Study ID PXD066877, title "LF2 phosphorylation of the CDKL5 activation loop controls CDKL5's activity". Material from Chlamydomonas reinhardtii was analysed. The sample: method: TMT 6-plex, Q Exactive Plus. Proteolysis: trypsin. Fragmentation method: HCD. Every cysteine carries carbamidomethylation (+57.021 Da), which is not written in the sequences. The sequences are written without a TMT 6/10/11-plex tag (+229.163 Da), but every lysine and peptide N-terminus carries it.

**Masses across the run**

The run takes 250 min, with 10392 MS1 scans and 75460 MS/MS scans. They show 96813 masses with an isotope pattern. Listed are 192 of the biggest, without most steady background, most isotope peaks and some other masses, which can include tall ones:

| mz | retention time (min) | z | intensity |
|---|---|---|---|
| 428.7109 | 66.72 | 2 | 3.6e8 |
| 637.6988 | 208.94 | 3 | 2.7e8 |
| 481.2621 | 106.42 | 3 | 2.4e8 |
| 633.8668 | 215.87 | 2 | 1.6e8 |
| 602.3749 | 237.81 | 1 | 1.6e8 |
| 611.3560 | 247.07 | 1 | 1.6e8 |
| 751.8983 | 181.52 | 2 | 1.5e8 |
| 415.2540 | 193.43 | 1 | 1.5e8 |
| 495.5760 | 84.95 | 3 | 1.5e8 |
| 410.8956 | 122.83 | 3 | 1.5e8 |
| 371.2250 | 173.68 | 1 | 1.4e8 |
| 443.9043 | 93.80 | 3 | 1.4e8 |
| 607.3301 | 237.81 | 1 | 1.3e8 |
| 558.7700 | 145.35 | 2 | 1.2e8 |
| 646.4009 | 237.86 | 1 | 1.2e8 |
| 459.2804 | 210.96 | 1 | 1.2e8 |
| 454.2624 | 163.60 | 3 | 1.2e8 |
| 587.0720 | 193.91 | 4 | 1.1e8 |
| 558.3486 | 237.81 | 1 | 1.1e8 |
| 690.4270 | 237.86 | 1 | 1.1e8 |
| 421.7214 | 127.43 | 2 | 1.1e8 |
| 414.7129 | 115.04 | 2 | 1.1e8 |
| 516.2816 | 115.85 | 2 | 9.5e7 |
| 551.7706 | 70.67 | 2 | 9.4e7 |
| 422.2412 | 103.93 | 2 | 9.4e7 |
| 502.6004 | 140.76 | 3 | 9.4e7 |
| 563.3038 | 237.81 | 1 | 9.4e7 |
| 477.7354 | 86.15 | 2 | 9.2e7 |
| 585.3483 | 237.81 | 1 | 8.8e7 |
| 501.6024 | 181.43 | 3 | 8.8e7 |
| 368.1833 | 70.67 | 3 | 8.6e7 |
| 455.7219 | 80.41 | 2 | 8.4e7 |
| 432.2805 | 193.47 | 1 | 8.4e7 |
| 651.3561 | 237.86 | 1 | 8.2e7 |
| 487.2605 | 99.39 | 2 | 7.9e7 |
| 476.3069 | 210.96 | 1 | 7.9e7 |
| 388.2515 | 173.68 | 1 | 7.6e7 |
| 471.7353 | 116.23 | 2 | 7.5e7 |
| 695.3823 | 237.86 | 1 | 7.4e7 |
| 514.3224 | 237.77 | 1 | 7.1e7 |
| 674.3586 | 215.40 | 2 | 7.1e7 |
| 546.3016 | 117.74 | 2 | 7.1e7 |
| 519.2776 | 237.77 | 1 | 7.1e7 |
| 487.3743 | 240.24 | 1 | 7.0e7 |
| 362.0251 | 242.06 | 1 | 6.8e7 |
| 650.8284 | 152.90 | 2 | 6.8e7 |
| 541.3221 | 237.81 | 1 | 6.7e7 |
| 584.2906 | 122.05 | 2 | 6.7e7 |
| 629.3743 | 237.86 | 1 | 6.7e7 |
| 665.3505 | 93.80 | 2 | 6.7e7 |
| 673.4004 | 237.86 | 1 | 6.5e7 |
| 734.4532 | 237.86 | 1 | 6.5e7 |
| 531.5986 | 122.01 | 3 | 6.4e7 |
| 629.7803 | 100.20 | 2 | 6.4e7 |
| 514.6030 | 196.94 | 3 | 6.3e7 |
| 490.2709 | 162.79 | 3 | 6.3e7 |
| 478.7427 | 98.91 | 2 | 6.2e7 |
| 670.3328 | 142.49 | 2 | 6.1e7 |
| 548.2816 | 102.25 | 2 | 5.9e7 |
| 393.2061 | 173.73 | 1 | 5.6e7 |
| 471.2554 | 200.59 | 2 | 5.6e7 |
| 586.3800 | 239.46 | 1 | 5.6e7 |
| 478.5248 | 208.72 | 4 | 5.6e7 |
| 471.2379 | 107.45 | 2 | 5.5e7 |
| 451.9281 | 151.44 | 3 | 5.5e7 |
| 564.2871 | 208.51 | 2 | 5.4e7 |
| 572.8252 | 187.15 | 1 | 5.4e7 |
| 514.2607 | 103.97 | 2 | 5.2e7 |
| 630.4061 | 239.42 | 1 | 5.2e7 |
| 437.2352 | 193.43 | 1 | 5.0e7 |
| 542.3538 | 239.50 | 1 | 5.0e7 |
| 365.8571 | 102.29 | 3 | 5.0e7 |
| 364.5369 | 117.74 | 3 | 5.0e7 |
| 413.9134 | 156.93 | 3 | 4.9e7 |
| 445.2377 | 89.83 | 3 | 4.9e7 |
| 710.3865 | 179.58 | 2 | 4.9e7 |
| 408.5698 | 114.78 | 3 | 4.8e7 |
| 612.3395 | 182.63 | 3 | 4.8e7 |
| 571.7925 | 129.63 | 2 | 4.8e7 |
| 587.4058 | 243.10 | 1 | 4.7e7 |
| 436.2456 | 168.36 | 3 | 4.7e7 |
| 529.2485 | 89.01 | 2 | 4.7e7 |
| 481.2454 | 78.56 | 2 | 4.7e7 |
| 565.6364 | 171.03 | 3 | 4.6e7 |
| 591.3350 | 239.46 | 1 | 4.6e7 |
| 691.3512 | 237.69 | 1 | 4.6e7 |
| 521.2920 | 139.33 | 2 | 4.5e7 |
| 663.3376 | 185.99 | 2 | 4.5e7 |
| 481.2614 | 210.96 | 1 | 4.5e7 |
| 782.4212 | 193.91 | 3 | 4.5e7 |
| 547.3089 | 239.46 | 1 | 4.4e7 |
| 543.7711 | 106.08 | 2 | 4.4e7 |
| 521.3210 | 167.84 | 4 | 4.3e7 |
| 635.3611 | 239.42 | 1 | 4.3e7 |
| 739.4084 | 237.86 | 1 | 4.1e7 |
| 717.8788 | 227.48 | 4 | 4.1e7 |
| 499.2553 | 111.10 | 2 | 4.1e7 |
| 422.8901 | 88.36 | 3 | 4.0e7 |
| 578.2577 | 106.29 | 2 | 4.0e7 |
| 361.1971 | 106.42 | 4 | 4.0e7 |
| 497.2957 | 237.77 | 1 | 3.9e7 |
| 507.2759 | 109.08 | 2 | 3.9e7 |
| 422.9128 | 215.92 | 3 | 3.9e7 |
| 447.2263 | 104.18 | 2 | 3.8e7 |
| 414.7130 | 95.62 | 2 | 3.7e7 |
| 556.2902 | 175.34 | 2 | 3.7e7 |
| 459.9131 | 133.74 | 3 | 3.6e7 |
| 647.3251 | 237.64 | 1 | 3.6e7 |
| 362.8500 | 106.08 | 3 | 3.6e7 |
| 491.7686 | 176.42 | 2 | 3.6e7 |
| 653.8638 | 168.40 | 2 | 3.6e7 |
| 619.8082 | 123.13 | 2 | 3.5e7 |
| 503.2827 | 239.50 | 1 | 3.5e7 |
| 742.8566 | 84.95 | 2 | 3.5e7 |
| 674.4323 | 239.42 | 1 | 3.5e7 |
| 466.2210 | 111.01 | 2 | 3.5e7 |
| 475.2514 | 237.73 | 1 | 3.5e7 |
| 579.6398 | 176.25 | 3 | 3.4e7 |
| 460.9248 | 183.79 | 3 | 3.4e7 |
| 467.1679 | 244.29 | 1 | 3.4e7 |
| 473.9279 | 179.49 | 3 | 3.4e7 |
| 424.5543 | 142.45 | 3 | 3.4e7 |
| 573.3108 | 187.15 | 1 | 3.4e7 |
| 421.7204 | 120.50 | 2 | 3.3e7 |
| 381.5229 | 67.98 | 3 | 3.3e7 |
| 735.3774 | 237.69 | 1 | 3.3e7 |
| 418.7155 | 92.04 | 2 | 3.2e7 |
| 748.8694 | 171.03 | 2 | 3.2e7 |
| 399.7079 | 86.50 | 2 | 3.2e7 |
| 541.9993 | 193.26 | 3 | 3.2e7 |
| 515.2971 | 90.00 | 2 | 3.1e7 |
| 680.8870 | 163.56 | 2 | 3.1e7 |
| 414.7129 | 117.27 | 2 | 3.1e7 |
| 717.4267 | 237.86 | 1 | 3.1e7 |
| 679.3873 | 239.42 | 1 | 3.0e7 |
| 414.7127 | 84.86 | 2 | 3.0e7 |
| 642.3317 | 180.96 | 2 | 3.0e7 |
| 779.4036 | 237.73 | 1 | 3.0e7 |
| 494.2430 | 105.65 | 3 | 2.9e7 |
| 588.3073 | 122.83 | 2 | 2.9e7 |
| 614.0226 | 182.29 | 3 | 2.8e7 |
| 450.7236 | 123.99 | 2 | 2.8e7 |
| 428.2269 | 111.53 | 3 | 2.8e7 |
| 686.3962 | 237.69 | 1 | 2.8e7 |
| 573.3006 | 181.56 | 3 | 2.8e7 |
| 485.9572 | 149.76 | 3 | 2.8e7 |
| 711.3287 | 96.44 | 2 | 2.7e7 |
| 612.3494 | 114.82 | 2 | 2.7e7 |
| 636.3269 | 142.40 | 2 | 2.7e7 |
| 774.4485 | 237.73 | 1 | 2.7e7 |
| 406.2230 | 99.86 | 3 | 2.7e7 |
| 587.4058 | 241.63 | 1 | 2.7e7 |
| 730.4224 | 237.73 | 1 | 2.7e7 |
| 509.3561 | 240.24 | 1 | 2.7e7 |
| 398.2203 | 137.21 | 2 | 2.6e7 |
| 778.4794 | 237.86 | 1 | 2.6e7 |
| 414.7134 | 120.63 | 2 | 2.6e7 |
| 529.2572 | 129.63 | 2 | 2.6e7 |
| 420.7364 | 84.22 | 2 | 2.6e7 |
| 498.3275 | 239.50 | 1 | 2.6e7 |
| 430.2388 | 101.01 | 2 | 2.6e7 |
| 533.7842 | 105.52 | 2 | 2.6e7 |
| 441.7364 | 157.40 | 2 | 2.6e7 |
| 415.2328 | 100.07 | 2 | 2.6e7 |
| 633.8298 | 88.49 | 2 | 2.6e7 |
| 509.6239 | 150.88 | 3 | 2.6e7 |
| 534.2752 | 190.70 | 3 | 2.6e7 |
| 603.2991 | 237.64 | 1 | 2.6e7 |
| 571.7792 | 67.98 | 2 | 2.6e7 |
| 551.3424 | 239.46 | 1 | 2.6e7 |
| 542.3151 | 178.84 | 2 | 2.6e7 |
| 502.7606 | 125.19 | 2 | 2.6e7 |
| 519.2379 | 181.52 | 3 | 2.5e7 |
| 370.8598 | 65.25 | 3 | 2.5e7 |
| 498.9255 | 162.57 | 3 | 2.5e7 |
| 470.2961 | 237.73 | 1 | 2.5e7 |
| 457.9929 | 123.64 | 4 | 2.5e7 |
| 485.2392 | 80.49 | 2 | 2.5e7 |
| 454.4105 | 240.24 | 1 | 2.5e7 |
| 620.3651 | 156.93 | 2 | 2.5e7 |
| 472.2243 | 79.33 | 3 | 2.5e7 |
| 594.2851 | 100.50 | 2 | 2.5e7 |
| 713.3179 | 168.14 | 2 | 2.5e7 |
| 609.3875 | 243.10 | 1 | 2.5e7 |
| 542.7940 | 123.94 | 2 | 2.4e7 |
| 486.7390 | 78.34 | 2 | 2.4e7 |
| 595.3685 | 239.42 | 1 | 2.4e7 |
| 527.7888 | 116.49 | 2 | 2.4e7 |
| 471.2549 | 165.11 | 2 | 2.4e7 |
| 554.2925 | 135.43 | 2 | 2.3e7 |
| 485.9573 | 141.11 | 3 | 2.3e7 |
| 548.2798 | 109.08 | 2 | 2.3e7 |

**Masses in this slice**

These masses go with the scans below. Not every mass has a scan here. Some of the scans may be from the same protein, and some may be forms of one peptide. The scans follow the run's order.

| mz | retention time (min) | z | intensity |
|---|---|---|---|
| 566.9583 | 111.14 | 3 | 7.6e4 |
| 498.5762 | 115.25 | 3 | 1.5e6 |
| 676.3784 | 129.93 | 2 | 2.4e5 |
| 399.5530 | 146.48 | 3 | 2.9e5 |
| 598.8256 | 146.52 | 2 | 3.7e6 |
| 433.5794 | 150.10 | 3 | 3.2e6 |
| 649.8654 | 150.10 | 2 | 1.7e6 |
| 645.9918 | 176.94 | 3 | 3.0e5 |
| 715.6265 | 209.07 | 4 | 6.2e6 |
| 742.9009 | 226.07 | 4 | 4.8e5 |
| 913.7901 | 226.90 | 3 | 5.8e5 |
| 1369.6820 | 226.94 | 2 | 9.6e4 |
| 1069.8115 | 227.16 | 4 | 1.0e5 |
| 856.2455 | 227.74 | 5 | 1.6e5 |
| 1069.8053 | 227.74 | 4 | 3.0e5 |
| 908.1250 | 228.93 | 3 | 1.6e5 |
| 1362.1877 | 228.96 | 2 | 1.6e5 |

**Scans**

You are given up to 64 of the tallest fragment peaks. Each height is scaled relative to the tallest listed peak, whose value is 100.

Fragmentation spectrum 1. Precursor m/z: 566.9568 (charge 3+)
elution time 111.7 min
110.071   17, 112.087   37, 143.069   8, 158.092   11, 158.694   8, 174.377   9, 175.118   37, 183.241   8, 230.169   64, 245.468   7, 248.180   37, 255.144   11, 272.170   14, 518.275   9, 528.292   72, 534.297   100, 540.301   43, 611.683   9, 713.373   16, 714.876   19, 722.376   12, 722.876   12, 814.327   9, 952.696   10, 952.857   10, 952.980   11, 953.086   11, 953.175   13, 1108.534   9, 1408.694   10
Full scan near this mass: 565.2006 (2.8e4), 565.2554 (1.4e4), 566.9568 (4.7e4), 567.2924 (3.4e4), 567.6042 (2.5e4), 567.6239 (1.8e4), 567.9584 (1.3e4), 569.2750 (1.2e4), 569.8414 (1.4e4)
Sequence: no confident match

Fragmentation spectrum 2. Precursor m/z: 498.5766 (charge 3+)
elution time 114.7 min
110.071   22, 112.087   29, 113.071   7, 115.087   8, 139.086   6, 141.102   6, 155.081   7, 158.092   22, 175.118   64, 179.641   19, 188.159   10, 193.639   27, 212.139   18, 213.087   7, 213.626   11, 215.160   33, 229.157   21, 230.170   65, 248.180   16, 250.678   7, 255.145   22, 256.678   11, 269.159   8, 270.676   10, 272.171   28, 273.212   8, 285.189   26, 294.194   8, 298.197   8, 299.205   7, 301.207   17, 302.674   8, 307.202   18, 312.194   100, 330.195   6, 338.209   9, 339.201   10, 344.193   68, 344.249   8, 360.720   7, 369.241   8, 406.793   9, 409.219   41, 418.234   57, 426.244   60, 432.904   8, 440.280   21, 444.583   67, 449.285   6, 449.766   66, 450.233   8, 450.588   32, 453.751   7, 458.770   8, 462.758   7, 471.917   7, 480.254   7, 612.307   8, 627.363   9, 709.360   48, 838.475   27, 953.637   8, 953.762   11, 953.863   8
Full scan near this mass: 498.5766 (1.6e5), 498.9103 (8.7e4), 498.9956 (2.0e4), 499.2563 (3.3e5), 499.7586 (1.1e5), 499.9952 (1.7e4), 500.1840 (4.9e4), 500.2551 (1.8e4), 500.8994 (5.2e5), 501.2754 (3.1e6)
Sequence: RAM[Oxidation]T[Phospho]PDAPGPR 0.99
Fragment ions:
112.087,R-NH3 immonium
158.092,y1-NH3
175.118,y1
193.639,b1^2
213.626,y4^2
229.157,b2^2
230.170,whole tag
255.145,y2-NH3
272.171,y2
302.674,b3^2
344.193,b4-H3PO4^2
409.219,y4-NH3
426.244,y4
440.280,b2-NH3
450.233,b6-H3PO4^2
480.254,y5-NH3
612.307,y6
709.360,y7

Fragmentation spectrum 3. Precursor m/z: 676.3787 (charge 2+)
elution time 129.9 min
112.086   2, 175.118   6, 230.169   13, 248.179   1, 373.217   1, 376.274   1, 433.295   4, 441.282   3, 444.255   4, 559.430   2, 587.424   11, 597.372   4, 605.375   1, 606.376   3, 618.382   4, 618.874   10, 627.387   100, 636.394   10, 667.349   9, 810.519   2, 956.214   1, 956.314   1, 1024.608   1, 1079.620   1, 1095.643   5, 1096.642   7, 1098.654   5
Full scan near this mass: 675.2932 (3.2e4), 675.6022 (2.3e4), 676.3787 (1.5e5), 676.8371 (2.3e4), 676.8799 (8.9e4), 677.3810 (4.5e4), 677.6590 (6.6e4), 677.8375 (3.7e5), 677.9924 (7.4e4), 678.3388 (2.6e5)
Sequence: KPGS[Phospho]APTR 0.70
Fragment ions:
112.086,R-NH3 immonium
175.118,y1
230.169,whole tag
373.217,y3
441.282,b5-H3PO4^2
444.255,y4
559.430,a1
587.424,b1
627.387,p-H3PO4^2
667.349,y7-H3PO4
810.519,b4-H3PO4

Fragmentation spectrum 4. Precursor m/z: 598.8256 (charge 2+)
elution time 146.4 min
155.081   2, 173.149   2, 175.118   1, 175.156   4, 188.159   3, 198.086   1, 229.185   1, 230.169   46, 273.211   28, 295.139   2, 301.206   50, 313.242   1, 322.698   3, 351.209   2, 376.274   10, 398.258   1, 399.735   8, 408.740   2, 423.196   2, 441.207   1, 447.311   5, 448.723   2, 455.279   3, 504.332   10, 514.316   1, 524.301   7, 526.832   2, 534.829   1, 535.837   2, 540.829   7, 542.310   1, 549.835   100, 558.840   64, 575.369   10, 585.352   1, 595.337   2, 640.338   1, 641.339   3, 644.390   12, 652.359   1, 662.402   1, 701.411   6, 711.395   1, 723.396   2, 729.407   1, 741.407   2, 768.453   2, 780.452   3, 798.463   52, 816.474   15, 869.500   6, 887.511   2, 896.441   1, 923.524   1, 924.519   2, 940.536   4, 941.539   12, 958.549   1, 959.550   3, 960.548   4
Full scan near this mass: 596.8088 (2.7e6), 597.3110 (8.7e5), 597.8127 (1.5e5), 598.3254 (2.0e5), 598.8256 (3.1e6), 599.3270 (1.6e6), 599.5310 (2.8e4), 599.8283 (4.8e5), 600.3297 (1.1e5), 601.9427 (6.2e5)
Sequence: APGS[Phospho]AGAK 0.99
Fragment ions:
155.081,internal-PG
230.169,whole tag
273.211,a1
301.206,b1
322.698,y5-H3PO4^2
351.209,y6-H3PO4^2
376.274,y1
398.258,b2
399.735,y7-H3PO4^2
447.311,y2
448.723,y7^2
455.279,b3
504.332,y3
524.301,b4-H3PO4
549.835,p-H3PO4^2
575.369,y4
595.337,b5-H3PO4
644.390,y5-H3PO4
652.359,b6-H3PO4
701.411,y6-H3PO4
723.396,b7-H3PO4
798.463,y7-H3PO4
896.441,y7

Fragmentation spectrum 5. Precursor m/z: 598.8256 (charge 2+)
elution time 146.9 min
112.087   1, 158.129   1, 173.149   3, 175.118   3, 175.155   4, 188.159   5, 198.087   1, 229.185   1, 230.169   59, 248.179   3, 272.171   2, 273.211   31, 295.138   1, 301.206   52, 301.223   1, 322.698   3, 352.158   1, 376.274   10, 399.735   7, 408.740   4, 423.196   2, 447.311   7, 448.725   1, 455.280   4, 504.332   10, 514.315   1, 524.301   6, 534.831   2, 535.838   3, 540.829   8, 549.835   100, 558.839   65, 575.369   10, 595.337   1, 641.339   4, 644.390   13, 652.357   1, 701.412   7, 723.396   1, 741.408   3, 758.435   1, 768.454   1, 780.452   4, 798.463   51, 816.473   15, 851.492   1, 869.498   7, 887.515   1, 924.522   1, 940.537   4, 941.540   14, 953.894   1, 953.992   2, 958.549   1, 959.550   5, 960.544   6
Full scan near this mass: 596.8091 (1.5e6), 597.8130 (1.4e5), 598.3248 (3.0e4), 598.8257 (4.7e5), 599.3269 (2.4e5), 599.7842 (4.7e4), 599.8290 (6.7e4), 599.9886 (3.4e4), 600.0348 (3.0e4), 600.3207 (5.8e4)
The same precursor as scan 4. The peaks in common include scan 4's b1, b3, y1, y2, y3, y4 and y7^2.
Sequence: APGS[Phospho]AGAK 0.99
Fragment ions:
230.169,whole tag
273.211,a1
301.206,b1
322.698,y5-H3PO4^2
376.274,y1
399.735,y7-H3PO4^2
447.311,y2
448.725,y7^2
455.280,b3
504.332,y3
524.301,b4-H3PO4
549.835,p-H3PO4^2
575.369,y4
595.337,b5-H3PO4
644.390,y5-H3PO4
652.357,b6-H3PO4
701.412,y6-H3PO4
723.396,b7-H3PO4
798.463,y7-H3PO4

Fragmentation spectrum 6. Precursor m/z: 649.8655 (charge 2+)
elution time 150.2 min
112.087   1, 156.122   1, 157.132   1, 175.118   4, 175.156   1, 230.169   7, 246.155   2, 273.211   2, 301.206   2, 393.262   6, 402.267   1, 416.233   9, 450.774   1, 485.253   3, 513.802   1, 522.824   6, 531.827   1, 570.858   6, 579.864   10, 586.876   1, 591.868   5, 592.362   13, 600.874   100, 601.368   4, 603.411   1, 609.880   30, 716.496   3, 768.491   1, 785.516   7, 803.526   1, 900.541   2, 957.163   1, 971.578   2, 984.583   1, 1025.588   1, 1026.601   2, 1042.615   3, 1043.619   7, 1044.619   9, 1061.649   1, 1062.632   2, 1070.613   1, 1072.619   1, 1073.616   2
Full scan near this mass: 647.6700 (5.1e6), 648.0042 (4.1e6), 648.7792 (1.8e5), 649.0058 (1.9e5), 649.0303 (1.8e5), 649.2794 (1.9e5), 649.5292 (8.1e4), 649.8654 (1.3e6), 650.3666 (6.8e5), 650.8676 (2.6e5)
Sequence: ADS[Phospho]LKAR 0.95
Fragment ions:
112.087,R-NH3 immonium
175.118,y1
230.169,whole tag
246.155,y2
273.211,a1
301.206,b1
393.262,y5-H3PO4^2
416.233,b2
450.774,y6-H3PO4^2
485.253,b3-H3PO4
600.874,p-H3PO4^2
603.411,y3
716.496,y4
785.516,y5-H3PO4
900.541,y6-H3PO4

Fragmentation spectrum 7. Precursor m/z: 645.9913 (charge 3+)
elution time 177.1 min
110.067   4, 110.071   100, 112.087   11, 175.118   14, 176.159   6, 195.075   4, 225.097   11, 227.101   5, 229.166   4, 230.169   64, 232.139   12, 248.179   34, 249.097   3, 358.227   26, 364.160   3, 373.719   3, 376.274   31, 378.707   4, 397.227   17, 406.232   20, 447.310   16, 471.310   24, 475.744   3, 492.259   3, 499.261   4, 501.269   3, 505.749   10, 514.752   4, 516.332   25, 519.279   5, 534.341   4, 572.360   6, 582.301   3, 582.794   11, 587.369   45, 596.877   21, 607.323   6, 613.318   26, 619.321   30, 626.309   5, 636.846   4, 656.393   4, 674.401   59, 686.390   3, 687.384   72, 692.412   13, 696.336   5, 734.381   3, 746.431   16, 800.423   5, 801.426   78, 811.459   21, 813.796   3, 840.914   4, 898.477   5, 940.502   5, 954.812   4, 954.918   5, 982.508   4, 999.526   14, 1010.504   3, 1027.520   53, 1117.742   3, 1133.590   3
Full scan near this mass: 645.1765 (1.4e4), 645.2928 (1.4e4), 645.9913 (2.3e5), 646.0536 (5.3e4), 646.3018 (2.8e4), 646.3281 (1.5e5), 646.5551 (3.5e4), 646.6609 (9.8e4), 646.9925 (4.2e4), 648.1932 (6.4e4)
Sequence: QLTDNPEHSAS[Phospho]AK 0.98
Fragment ions:
110.071,H immonium
225.097,internal-HS
227.101,internal-PE
230.169,whole tag
358.227,b1
364.160,internal-PEH
376.274,y1
406.232,y6-H3PO4^2
447.310,y2
471.310,b2
516.332,y3-H3PO4
519.279,y8-H3PO4^2
572.360,b3
582.794,b8^2
587.369,y4-H3PO4
626.309,b9^2
674.401,y5-H3PO4
687.384,b4
696.336,b11-H3PO4^2
801.426,b5
811.459,y6-H3PO4
898.477,b6
940.502,y7-H3PO4
999.526,a7
1027.520,b7

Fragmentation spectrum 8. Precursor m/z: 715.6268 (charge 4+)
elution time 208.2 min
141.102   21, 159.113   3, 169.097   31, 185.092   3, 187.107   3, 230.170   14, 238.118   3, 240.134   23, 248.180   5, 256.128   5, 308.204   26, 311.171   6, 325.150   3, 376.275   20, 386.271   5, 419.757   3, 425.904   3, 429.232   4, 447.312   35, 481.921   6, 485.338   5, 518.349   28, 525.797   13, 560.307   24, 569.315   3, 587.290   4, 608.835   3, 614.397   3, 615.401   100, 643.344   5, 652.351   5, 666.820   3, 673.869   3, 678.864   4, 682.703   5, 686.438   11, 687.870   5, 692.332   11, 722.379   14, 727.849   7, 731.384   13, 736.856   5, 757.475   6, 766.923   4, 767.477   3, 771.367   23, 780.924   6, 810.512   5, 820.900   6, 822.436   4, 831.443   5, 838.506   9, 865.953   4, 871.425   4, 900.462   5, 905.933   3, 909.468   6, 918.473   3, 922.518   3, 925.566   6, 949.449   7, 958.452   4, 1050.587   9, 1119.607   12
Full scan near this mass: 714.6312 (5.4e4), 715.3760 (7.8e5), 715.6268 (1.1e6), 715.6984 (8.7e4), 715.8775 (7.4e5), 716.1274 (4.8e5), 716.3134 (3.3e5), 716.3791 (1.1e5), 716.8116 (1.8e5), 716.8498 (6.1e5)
Sequence: none found

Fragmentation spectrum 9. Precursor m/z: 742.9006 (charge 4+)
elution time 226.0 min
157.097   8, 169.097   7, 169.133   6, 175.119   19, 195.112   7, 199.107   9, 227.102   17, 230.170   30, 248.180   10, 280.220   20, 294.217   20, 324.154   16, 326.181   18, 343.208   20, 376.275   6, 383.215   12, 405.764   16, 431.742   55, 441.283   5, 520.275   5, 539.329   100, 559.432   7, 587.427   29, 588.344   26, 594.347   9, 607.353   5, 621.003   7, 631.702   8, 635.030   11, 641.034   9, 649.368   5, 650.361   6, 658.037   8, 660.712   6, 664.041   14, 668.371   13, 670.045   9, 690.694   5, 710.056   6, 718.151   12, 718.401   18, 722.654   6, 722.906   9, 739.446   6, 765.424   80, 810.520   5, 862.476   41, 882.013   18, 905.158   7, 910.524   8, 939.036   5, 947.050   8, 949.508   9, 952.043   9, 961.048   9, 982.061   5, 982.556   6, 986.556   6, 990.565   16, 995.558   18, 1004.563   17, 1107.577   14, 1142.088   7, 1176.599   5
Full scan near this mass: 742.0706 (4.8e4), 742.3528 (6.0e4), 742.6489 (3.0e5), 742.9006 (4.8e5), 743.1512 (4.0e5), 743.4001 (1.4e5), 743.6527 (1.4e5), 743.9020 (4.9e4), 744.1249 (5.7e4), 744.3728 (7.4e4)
Sequence: KPGS[Phospho]APTRLEGLDGTSPPEPVPAR with an M+1 precursor 0.98
Fragment ions:
169.097,internal-AP
175.119,y1
195.112,internal-PP
199.107,internal-PT
227.102,internal-PE
230.170,whole tag
294.217,b1^2
324.154,internal-PPE
326.181,y3-NH3
343.208,y3
383.215,y7^2
405.764,b4-H3PO4^2
431.742,y8^2
441.283,b5-H3PO4^2
520.275,internal-PPEPV
539.329,y5
559.432,a1
587.427,b1
621.003,b13^3
650.361,y6-H2O
668.371,y6
718.151,p-H3PO4^4
718.401,p-H3PO4^4 M+1
739.446,b10-H3PO4^2
765.424,y7
810.520,b4-H3PO4
862.476,y8
882.013,b13-H3PO4^2
910.524,b14-H3PO4^2
949.508,y9
961.048,b15-H3PO4^2
1004.563,b16-H3PO4^2
1107.577,y11
1142.088,b18-NH3^2

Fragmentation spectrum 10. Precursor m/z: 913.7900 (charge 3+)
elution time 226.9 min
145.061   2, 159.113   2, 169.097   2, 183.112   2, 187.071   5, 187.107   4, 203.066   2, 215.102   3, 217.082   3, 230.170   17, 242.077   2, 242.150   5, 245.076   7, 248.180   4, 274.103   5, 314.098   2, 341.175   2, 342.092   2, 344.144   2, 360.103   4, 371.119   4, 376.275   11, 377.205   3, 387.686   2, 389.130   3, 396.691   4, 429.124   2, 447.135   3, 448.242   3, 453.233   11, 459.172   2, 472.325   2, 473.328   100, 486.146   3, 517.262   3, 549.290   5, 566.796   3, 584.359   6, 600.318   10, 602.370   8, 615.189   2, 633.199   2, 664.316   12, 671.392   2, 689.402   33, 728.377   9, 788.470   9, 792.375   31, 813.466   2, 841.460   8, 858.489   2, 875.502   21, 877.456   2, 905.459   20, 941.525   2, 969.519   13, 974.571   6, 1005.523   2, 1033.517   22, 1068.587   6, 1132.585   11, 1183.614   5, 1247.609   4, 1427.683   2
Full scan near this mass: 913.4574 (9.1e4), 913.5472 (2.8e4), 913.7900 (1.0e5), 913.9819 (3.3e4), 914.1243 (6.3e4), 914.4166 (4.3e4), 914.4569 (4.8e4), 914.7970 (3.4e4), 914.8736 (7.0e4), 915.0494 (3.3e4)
Sequence: M[Oxidation]ATDQLQVDEDSGEVSVSEPK with an M+1 precursor 0.99
Fragment ions:
145.061,internal-SG
159.113,internal-VS-CO
169.097,internal-VS-H2O
187.071,internal-GE
187.107,internal-VS
203.066,internal-DS
215.102,internal-VD
217.082,internal-TD
230.170,whole tag
242.150,internal-QL
245.076,internal-DE
274.103,internal-SGE
342.092,internal-DED-H2O
344.144,internal-VDE
360.103,internal-DED
376.275,y1
377.205,b1
389.130,internal-EDSG
447.135,internal-DEDS
448.242,b2
459.172,internal-VDED
473.328,y2
549.290,b3
584.359,y3-H2O
600.318,b4-CH4SO
602.370,y3
664.316,b4
671.392,y4-H2O
689.402,y4
728.377,b5-CH4SO
788.470,y5
792.375,b5
841.460,b6-CH4SO
875.502,y6
905.459,b6
969.519,b7-CH4SO
974.571,y7
1005.523,a7
1033.517,b7
1068.587,b8-CH4SO
1132.585,b8
1183.614,b9-CH4SO
1247.609,b9
1427.683,b11-CH4SO

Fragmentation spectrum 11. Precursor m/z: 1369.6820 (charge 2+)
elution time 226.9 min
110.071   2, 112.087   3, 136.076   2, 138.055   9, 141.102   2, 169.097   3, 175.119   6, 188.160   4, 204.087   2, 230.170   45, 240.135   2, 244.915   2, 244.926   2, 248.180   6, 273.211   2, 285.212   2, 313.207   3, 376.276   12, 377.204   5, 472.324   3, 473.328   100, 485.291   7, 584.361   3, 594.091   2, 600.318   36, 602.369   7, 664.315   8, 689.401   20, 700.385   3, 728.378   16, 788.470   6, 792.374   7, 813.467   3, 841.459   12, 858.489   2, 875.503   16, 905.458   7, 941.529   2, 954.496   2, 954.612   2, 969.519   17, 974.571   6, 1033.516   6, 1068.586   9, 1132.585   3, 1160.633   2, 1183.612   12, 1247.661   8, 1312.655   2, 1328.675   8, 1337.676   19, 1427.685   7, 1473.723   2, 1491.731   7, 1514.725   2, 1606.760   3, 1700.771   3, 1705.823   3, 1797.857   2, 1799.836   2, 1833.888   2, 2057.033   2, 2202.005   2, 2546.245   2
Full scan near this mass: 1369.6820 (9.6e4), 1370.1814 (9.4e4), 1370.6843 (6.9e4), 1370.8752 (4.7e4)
Sequence: M[Oxidation]ATDQLQVDEDSGEVSVSEPK 0.99
Fragment ions:
230.170,whole tag
376.276,y1
377.204,b1
473.328,y2
485.291,b3-CH4SO
584.361,y3-H2O
600.318,b4-CH4SO
602.369,y3
664.315,b4
689.401,y4
728.378,b5-CH4SO
788.470,y5
792.374,b5
841.459,b6-CH4SO
875.503,y6
905.458,b6
969.519,b7-CH4SO
974.571,y7
1033.516,b7
1068.586,b8-CH4SO
1132.585,b8
1160.633,y9
1183.612,b9-CH4SO
1247.661,y10
1312.655,b10-CH4SO
1337.676,p-CH4SO^2
1427.685,b11-CH4SO
1473.723,y12-H2O
1491.731,y12
1606.760,y13
1700.771,b14-CH4SO
1705.823,y14
1799.836,b15-CH4SO
1833.888,y15
2057.033,y17-H2O
2202.005,b19-CH4SO

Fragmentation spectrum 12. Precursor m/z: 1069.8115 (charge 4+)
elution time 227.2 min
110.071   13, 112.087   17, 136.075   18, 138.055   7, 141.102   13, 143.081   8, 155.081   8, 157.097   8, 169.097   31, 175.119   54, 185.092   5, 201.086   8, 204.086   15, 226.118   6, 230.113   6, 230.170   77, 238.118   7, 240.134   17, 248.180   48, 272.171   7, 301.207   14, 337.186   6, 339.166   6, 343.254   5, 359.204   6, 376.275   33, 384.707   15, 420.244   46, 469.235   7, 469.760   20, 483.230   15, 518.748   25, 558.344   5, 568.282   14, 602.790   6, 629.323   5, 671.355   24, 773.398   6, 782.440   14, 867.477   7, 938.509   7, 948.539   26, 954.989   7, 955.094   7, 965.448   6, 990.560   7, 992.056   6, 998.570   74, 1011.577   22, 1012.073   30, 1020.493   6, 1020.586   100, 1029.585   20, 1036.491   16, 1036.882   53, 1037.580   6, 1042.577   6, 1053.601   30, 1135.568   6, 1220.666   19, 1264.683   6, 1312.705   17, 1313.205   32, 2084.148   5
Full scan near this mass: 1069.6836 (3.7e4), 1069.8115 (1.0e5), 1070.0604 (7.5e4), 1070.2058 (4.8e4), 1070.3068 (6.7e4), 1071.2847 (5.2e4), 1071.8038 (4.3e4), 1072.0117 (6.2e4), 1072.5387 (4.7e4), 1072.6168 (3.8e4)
Sequence: ATEAS[Phospho]PVAVSAAAESPSPASTTSPSEATKPTVVVAQPSR with an M+1 precursor 0.85
Fragment ions:
112.087,R-NH3 immonium
175.119,y1
230.113,internal-SAA
230.170,whole tag
301.207,b1
359.204,y3
671.355,b5-H3PO4
867.477,b7-H3PO4
938.509,b8-H3PO4
948.539,y16^2
965.448,b7
992.056,y17^2
1036.491,b8
1037.580,b9-H3PO4
1042.577,y18^2
1053.601,y10
1135.568,b9
1220.666,y22^2
1312.705,y24^2
1313.205,y24^2 M+1
2084.148,y18

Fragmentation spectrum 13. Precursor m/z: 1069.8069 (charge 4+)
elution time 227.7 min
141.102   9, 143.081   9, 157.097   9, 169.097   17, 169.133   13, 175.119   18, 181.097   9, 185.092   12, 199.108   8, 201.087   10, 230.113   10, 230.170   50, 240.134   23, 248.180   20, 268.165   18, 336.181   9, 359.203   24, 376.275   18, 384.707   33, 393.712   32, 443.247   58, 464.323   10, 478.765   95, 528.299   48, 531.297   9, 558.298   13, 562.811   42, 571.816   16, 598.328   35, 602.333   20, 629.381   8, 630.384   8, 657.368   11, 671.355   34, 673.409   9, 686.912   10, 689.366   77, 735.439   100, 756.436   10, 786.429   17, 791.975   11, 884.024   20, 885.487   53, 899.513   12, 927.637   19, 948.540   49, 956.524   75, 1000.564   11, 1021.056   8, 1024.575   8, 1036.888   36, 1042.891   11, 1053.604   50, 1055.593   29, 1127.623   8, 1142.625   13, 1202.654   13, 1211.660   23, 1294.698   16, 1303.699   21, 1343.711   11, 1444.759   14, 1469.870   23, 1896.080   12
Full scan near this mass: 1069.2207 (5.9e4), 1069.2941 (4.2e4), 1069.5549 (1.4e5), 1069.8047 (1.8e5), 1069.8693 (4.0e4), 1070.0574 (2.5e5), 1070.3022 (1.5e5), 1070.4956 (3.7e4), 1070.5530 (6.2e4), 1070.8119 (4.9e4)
Sequence: ATEASPVAVSAAAESPSPASTTS[Phospho]PSEATKPTVVVAQPSR with an M+1 precursor 0.55; or ATEASPVAVSAAAESPSPAS[Phospho]TTSPSEATKPTVVVAQPSR with an M+1 precursor 0.15; or ATEASPVAVSAAAESPSPAST[Phospho]TSPSEATKPTVVVAQPSR with an M+1 precursor 0.10; or ATEASPVAVSAAAESPSPASTT[Phospho]SPSEATKPTVVVAQPSR with an M+1 precursor 0.10
Fragment ions for the leading candidate:
175.119,y1
230.113,internal-SAA
230.170,whole tag
268.165,internal-PVA
359.203,y3
531.297,b3
558.298,y5
602.333,b4
657.368,y6
671.355,b5-H2O
689.366,b5
756.436,y7
791.975,y13^2
885.487,b7
948.540,y16^2
956.524,b8
1053.604,y10
1055.593,b9
1127.623,y20-H3PO4^2
1142.625,b10
1211.660,y22-H3PO4^2
1303.699,y24-H3PO4^2
1896.080,y16

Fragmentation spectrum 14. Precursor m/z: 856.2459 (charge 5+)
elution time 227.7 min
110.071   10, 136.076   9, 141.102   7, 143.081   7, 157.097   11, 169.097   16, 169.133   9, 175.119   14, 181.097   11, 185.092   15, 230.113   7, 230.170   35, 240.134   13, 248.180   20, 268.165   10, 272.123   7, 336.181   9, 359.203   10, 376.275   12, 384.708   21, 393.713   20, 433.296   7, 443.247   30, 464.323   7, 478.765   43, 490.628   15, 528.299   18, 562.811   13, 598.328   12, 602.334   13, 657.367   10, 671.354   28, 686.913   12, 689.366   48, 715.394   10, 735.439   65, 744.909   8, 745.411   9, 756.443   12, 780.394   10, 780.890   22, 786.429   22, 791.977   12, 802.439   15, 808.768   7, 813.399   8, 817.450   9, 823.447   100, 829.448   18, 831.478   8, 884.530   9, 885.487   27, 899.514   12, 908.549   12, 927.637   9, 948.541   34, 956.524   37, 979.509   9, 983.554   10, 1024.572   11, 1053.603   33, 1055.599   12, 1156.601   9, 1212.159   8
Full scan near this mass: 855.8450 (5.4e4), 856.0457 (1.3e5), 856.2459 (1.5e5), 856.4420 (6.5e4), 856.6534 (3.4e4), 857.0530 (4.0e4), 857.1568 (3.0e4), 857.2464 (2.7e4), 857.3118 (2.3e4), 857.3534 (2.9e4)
Sequence: ATEASPVAVS[Phospho]AAAESPSPASTTSPSEATKPTVVVAQPSR with an M+2 precursor 0.30; or ATEASPVAVSAAAES[Phospho]PSPASTTSPSEATKPTVVVAQPSR with an M+2 precursor 0.20; or ATEASPVAVSAAAESPS[Phospho]PASTTSPSEATKPTVVVAQPSR with an M+2 precursor 0.15; or ATEASPVAVSAAAESPSPASTTS[Phospho]PSEATKPTVVVAQPSR with an M+2 precursor 0.15
Fragment ions for the leading candidate:
175.119,y1
230.170,whole tag
268.165,internal-PVA
272.123,internal-AAE
359.203,y3
602.334,b4
657.367,y6
671.354,b5-H2O
689.366,b5
791.977,y13^2
885.487,b7
948.541,y16^2
956.524,b8
1053.603,y10
1055.599,b9
1212.159,y22-NH3^2

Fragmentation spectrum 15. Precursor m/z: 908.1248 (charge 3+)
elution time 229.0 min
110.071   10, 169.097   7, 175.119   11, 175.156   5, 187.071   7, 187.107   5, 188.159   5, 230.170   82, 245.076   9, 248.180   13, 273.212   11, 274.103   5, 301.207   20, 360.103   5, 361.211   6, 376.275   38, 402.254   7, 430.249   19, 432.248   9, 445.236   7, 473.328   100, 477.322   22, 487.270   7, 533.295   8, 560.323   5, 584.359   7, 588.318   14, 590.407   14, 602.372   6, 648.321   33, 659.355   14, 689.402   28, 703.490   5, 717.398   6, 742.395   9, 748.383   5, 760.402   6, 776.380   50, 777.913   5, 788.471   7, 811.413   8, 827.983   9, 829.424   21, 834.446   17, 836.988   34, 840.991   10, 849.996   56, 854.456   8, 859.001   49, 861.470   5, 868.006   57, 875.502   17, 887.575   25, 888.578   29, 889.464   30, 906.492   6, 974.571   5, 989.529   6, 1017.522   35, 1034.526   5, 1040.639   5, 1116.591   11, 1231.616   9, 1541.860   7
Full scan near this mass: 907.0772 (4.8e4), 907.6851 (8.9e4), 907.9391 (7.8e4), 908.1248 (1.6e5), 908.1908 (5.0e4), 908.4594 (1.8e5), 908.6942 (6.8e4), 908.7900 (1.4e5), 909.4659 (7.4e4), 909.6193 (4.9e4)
Relative to scan 11, the neutral mass is about 16.00 Da lighter. Recurring here: that scan's y1, y2, y3, y4, y5, y6 and y7. Moved by the same mass: that scan's b1 to 361.211, b4 to 648.321, b5 to 776.380, b6 to 889.464, b7 to 1017.522.
Sequence: MATDQLQVDEDSGEVSVSEPK 0.99
Fragment ions:
230.170,whole tag
274.103,internal-SGE
360.103,internal-DED
361.211,b1
376.275,y1
432.248,b2
473.328,y2
533.295,b3
584.359,y3-H2O
602.372,y3
648.321,b4
689.402,y4
748.383,a5
776.380,b5
788.471,y5
861.470,a6
875.502,y6
889.464,b6
974.571,y7
989.529,a7
1017.522,b7
1116.591,b8
1231.616,b9

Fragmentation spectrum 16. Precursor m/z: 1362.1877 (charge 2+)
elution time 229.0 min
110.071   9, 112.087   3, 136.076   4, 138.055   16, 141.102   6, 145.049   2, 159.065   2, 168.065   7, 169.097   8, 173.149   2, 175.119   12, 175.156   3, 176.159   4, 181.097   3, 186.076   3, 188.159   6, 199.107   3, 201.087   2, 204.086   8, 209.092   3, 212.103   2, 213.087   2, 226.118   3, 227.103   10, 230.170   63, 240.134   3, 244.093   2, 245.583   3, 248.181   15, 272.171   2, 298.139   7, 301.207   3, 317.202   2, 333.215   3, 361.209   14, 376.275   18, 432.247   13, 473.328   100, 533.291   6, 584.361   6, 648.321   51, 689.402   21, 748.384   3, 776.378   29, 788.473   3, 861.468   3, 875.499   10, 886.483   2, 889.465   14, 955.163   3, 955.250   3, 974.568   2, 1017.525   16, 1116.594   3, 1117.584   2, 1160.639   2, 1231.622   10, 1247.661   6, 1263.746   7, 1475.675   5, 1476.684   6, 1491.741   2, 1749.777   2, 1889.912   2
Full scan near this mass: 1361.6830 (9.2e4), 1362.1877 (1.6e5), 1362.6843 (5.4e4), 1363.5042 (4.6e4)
Sequence: MATDQLQVDEDSGEVSVSEPK with an M+1 precursor 0.99
Fragment ions:
199.107,internal-EP-CO
209.092,internal-EP-H2O
227.103,internal-EP
230.170,whole tag
244.093,internal-DQ
333.215,a1
361.209,b1
376.275,y1
432.247,b2
473.328,y2
533.291,b3
584.361,y3-H2O
648.321,b4
689.402,y4
748.384,a5
776.378,b5
788.473,y5
861.468,a6
875.499,y6
889.465,b6
974.568,y7
1017.525,b7
1116.594,b8
1160.639,y9
1231.622,b9
1247.661,y10
1475.675,b11
1476.684,b11 M+1
1491.741,y12

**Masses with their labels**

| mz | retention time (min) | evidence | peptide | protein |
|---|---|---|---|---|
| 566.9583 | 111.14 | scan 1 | unlabelled | - |
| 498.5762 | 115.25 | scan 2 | RAM[Oxidation]T[Phospho]PDAPGPR | TOG domain-containing protein (A0A2K3DAQ4) |
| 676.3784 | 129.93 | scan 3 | KPGS[Phospho]APTR (uncertain) | TOG domain-containing protein (A0A2K3DAQ4), if the peptide is right |
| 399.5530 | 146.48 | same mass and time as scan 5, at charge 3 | APGS[Phospho]AGAK | TOG domain-containing protein (A0A2K3DAQ4) |
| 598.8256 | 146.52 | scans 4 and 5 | APGS[Phospho]AGAK | TOG domain-containing protein (A0A2K3DAQ4) |
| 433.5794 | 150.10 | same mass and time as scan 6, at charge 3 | ADS[Phospho]LKAR | TOG domain-containing protein (A0A2K3DAQ4) |
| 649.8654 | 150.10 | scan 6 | ADS[Phospho]LKAR | TOG domain-containing protein (A0A2K3DAQ4) |
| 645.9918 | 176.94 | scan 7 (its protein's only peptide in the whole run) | QLTDNPEHSAS[Phospho]AK | non-specific serine/threonine protein kinase (A8INH4) (rests on one peptide) |
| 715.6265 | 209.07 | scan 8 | unlabelled | - |
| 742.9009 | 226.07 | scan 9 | KPGS[Phospho]APTRLEGLDGTSPPEPVPAR with an M+1 precursor | TOG domain-containing protein (A0A2K3DAQ4) |
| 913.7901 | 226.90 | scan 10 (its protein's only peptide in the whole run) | M[Oxidation]ATDQLQVDEDSGEVSVSEPK with an M+1 precursor | RSP5 (rests on one peptide) |
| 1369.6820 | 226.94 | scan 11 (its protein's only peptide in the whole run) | M[Oxidation]ATDQLQVDEDSGEVSVSEPK | RSP5 (rests on one peptide) |
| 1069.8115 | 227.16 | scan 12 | ATEAS[Phospho]PVAVSAAAESPSPASTTSPSEATKPTVVVAQPSR with an M+1 precursor | TOG domain-containing protein (A0A2K3DAQ4) |
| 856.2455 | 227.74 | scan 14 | ATEASPVAVS[Phospho]AAAESPSPASTTSPSEATKPTVVVAQPSR with an M+2 precursor (only a guess) | TOG domain-containing protein (A0A2K3DAQ4), if the peptide is right |
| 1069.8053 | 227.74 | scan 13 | ATEASPVAVSAAAESPSPASTTS[Phospho]PSEATKPTVVVAQPSR with an M+1 precursor (site uncertain) | TOG domain-containing protein (A0A2K3DAQ4) |
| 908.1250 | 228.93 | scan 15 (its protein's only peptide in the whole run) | MATDQLQVDEDSGEVSVSEPK | RSP5 (rests on one peptide) |
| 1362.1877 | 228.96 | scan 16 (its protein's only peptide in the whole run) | MATDQLQVDEDSGEVSVSEPK with an M+1 precursor | RSP5 (rests on one peptide) |

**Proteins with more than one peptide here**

- Scans 2, 4, 5, 6, 9, 12 and 13: 5 peptides of TOG domain-containing protein (CHLRE_10g444400v5, A0A2K3DAQ4). These scans cover residues 18-52, 55-93, 443-450 and 595-601 of its 629 residues. Scans 3 and 14 may belong here too.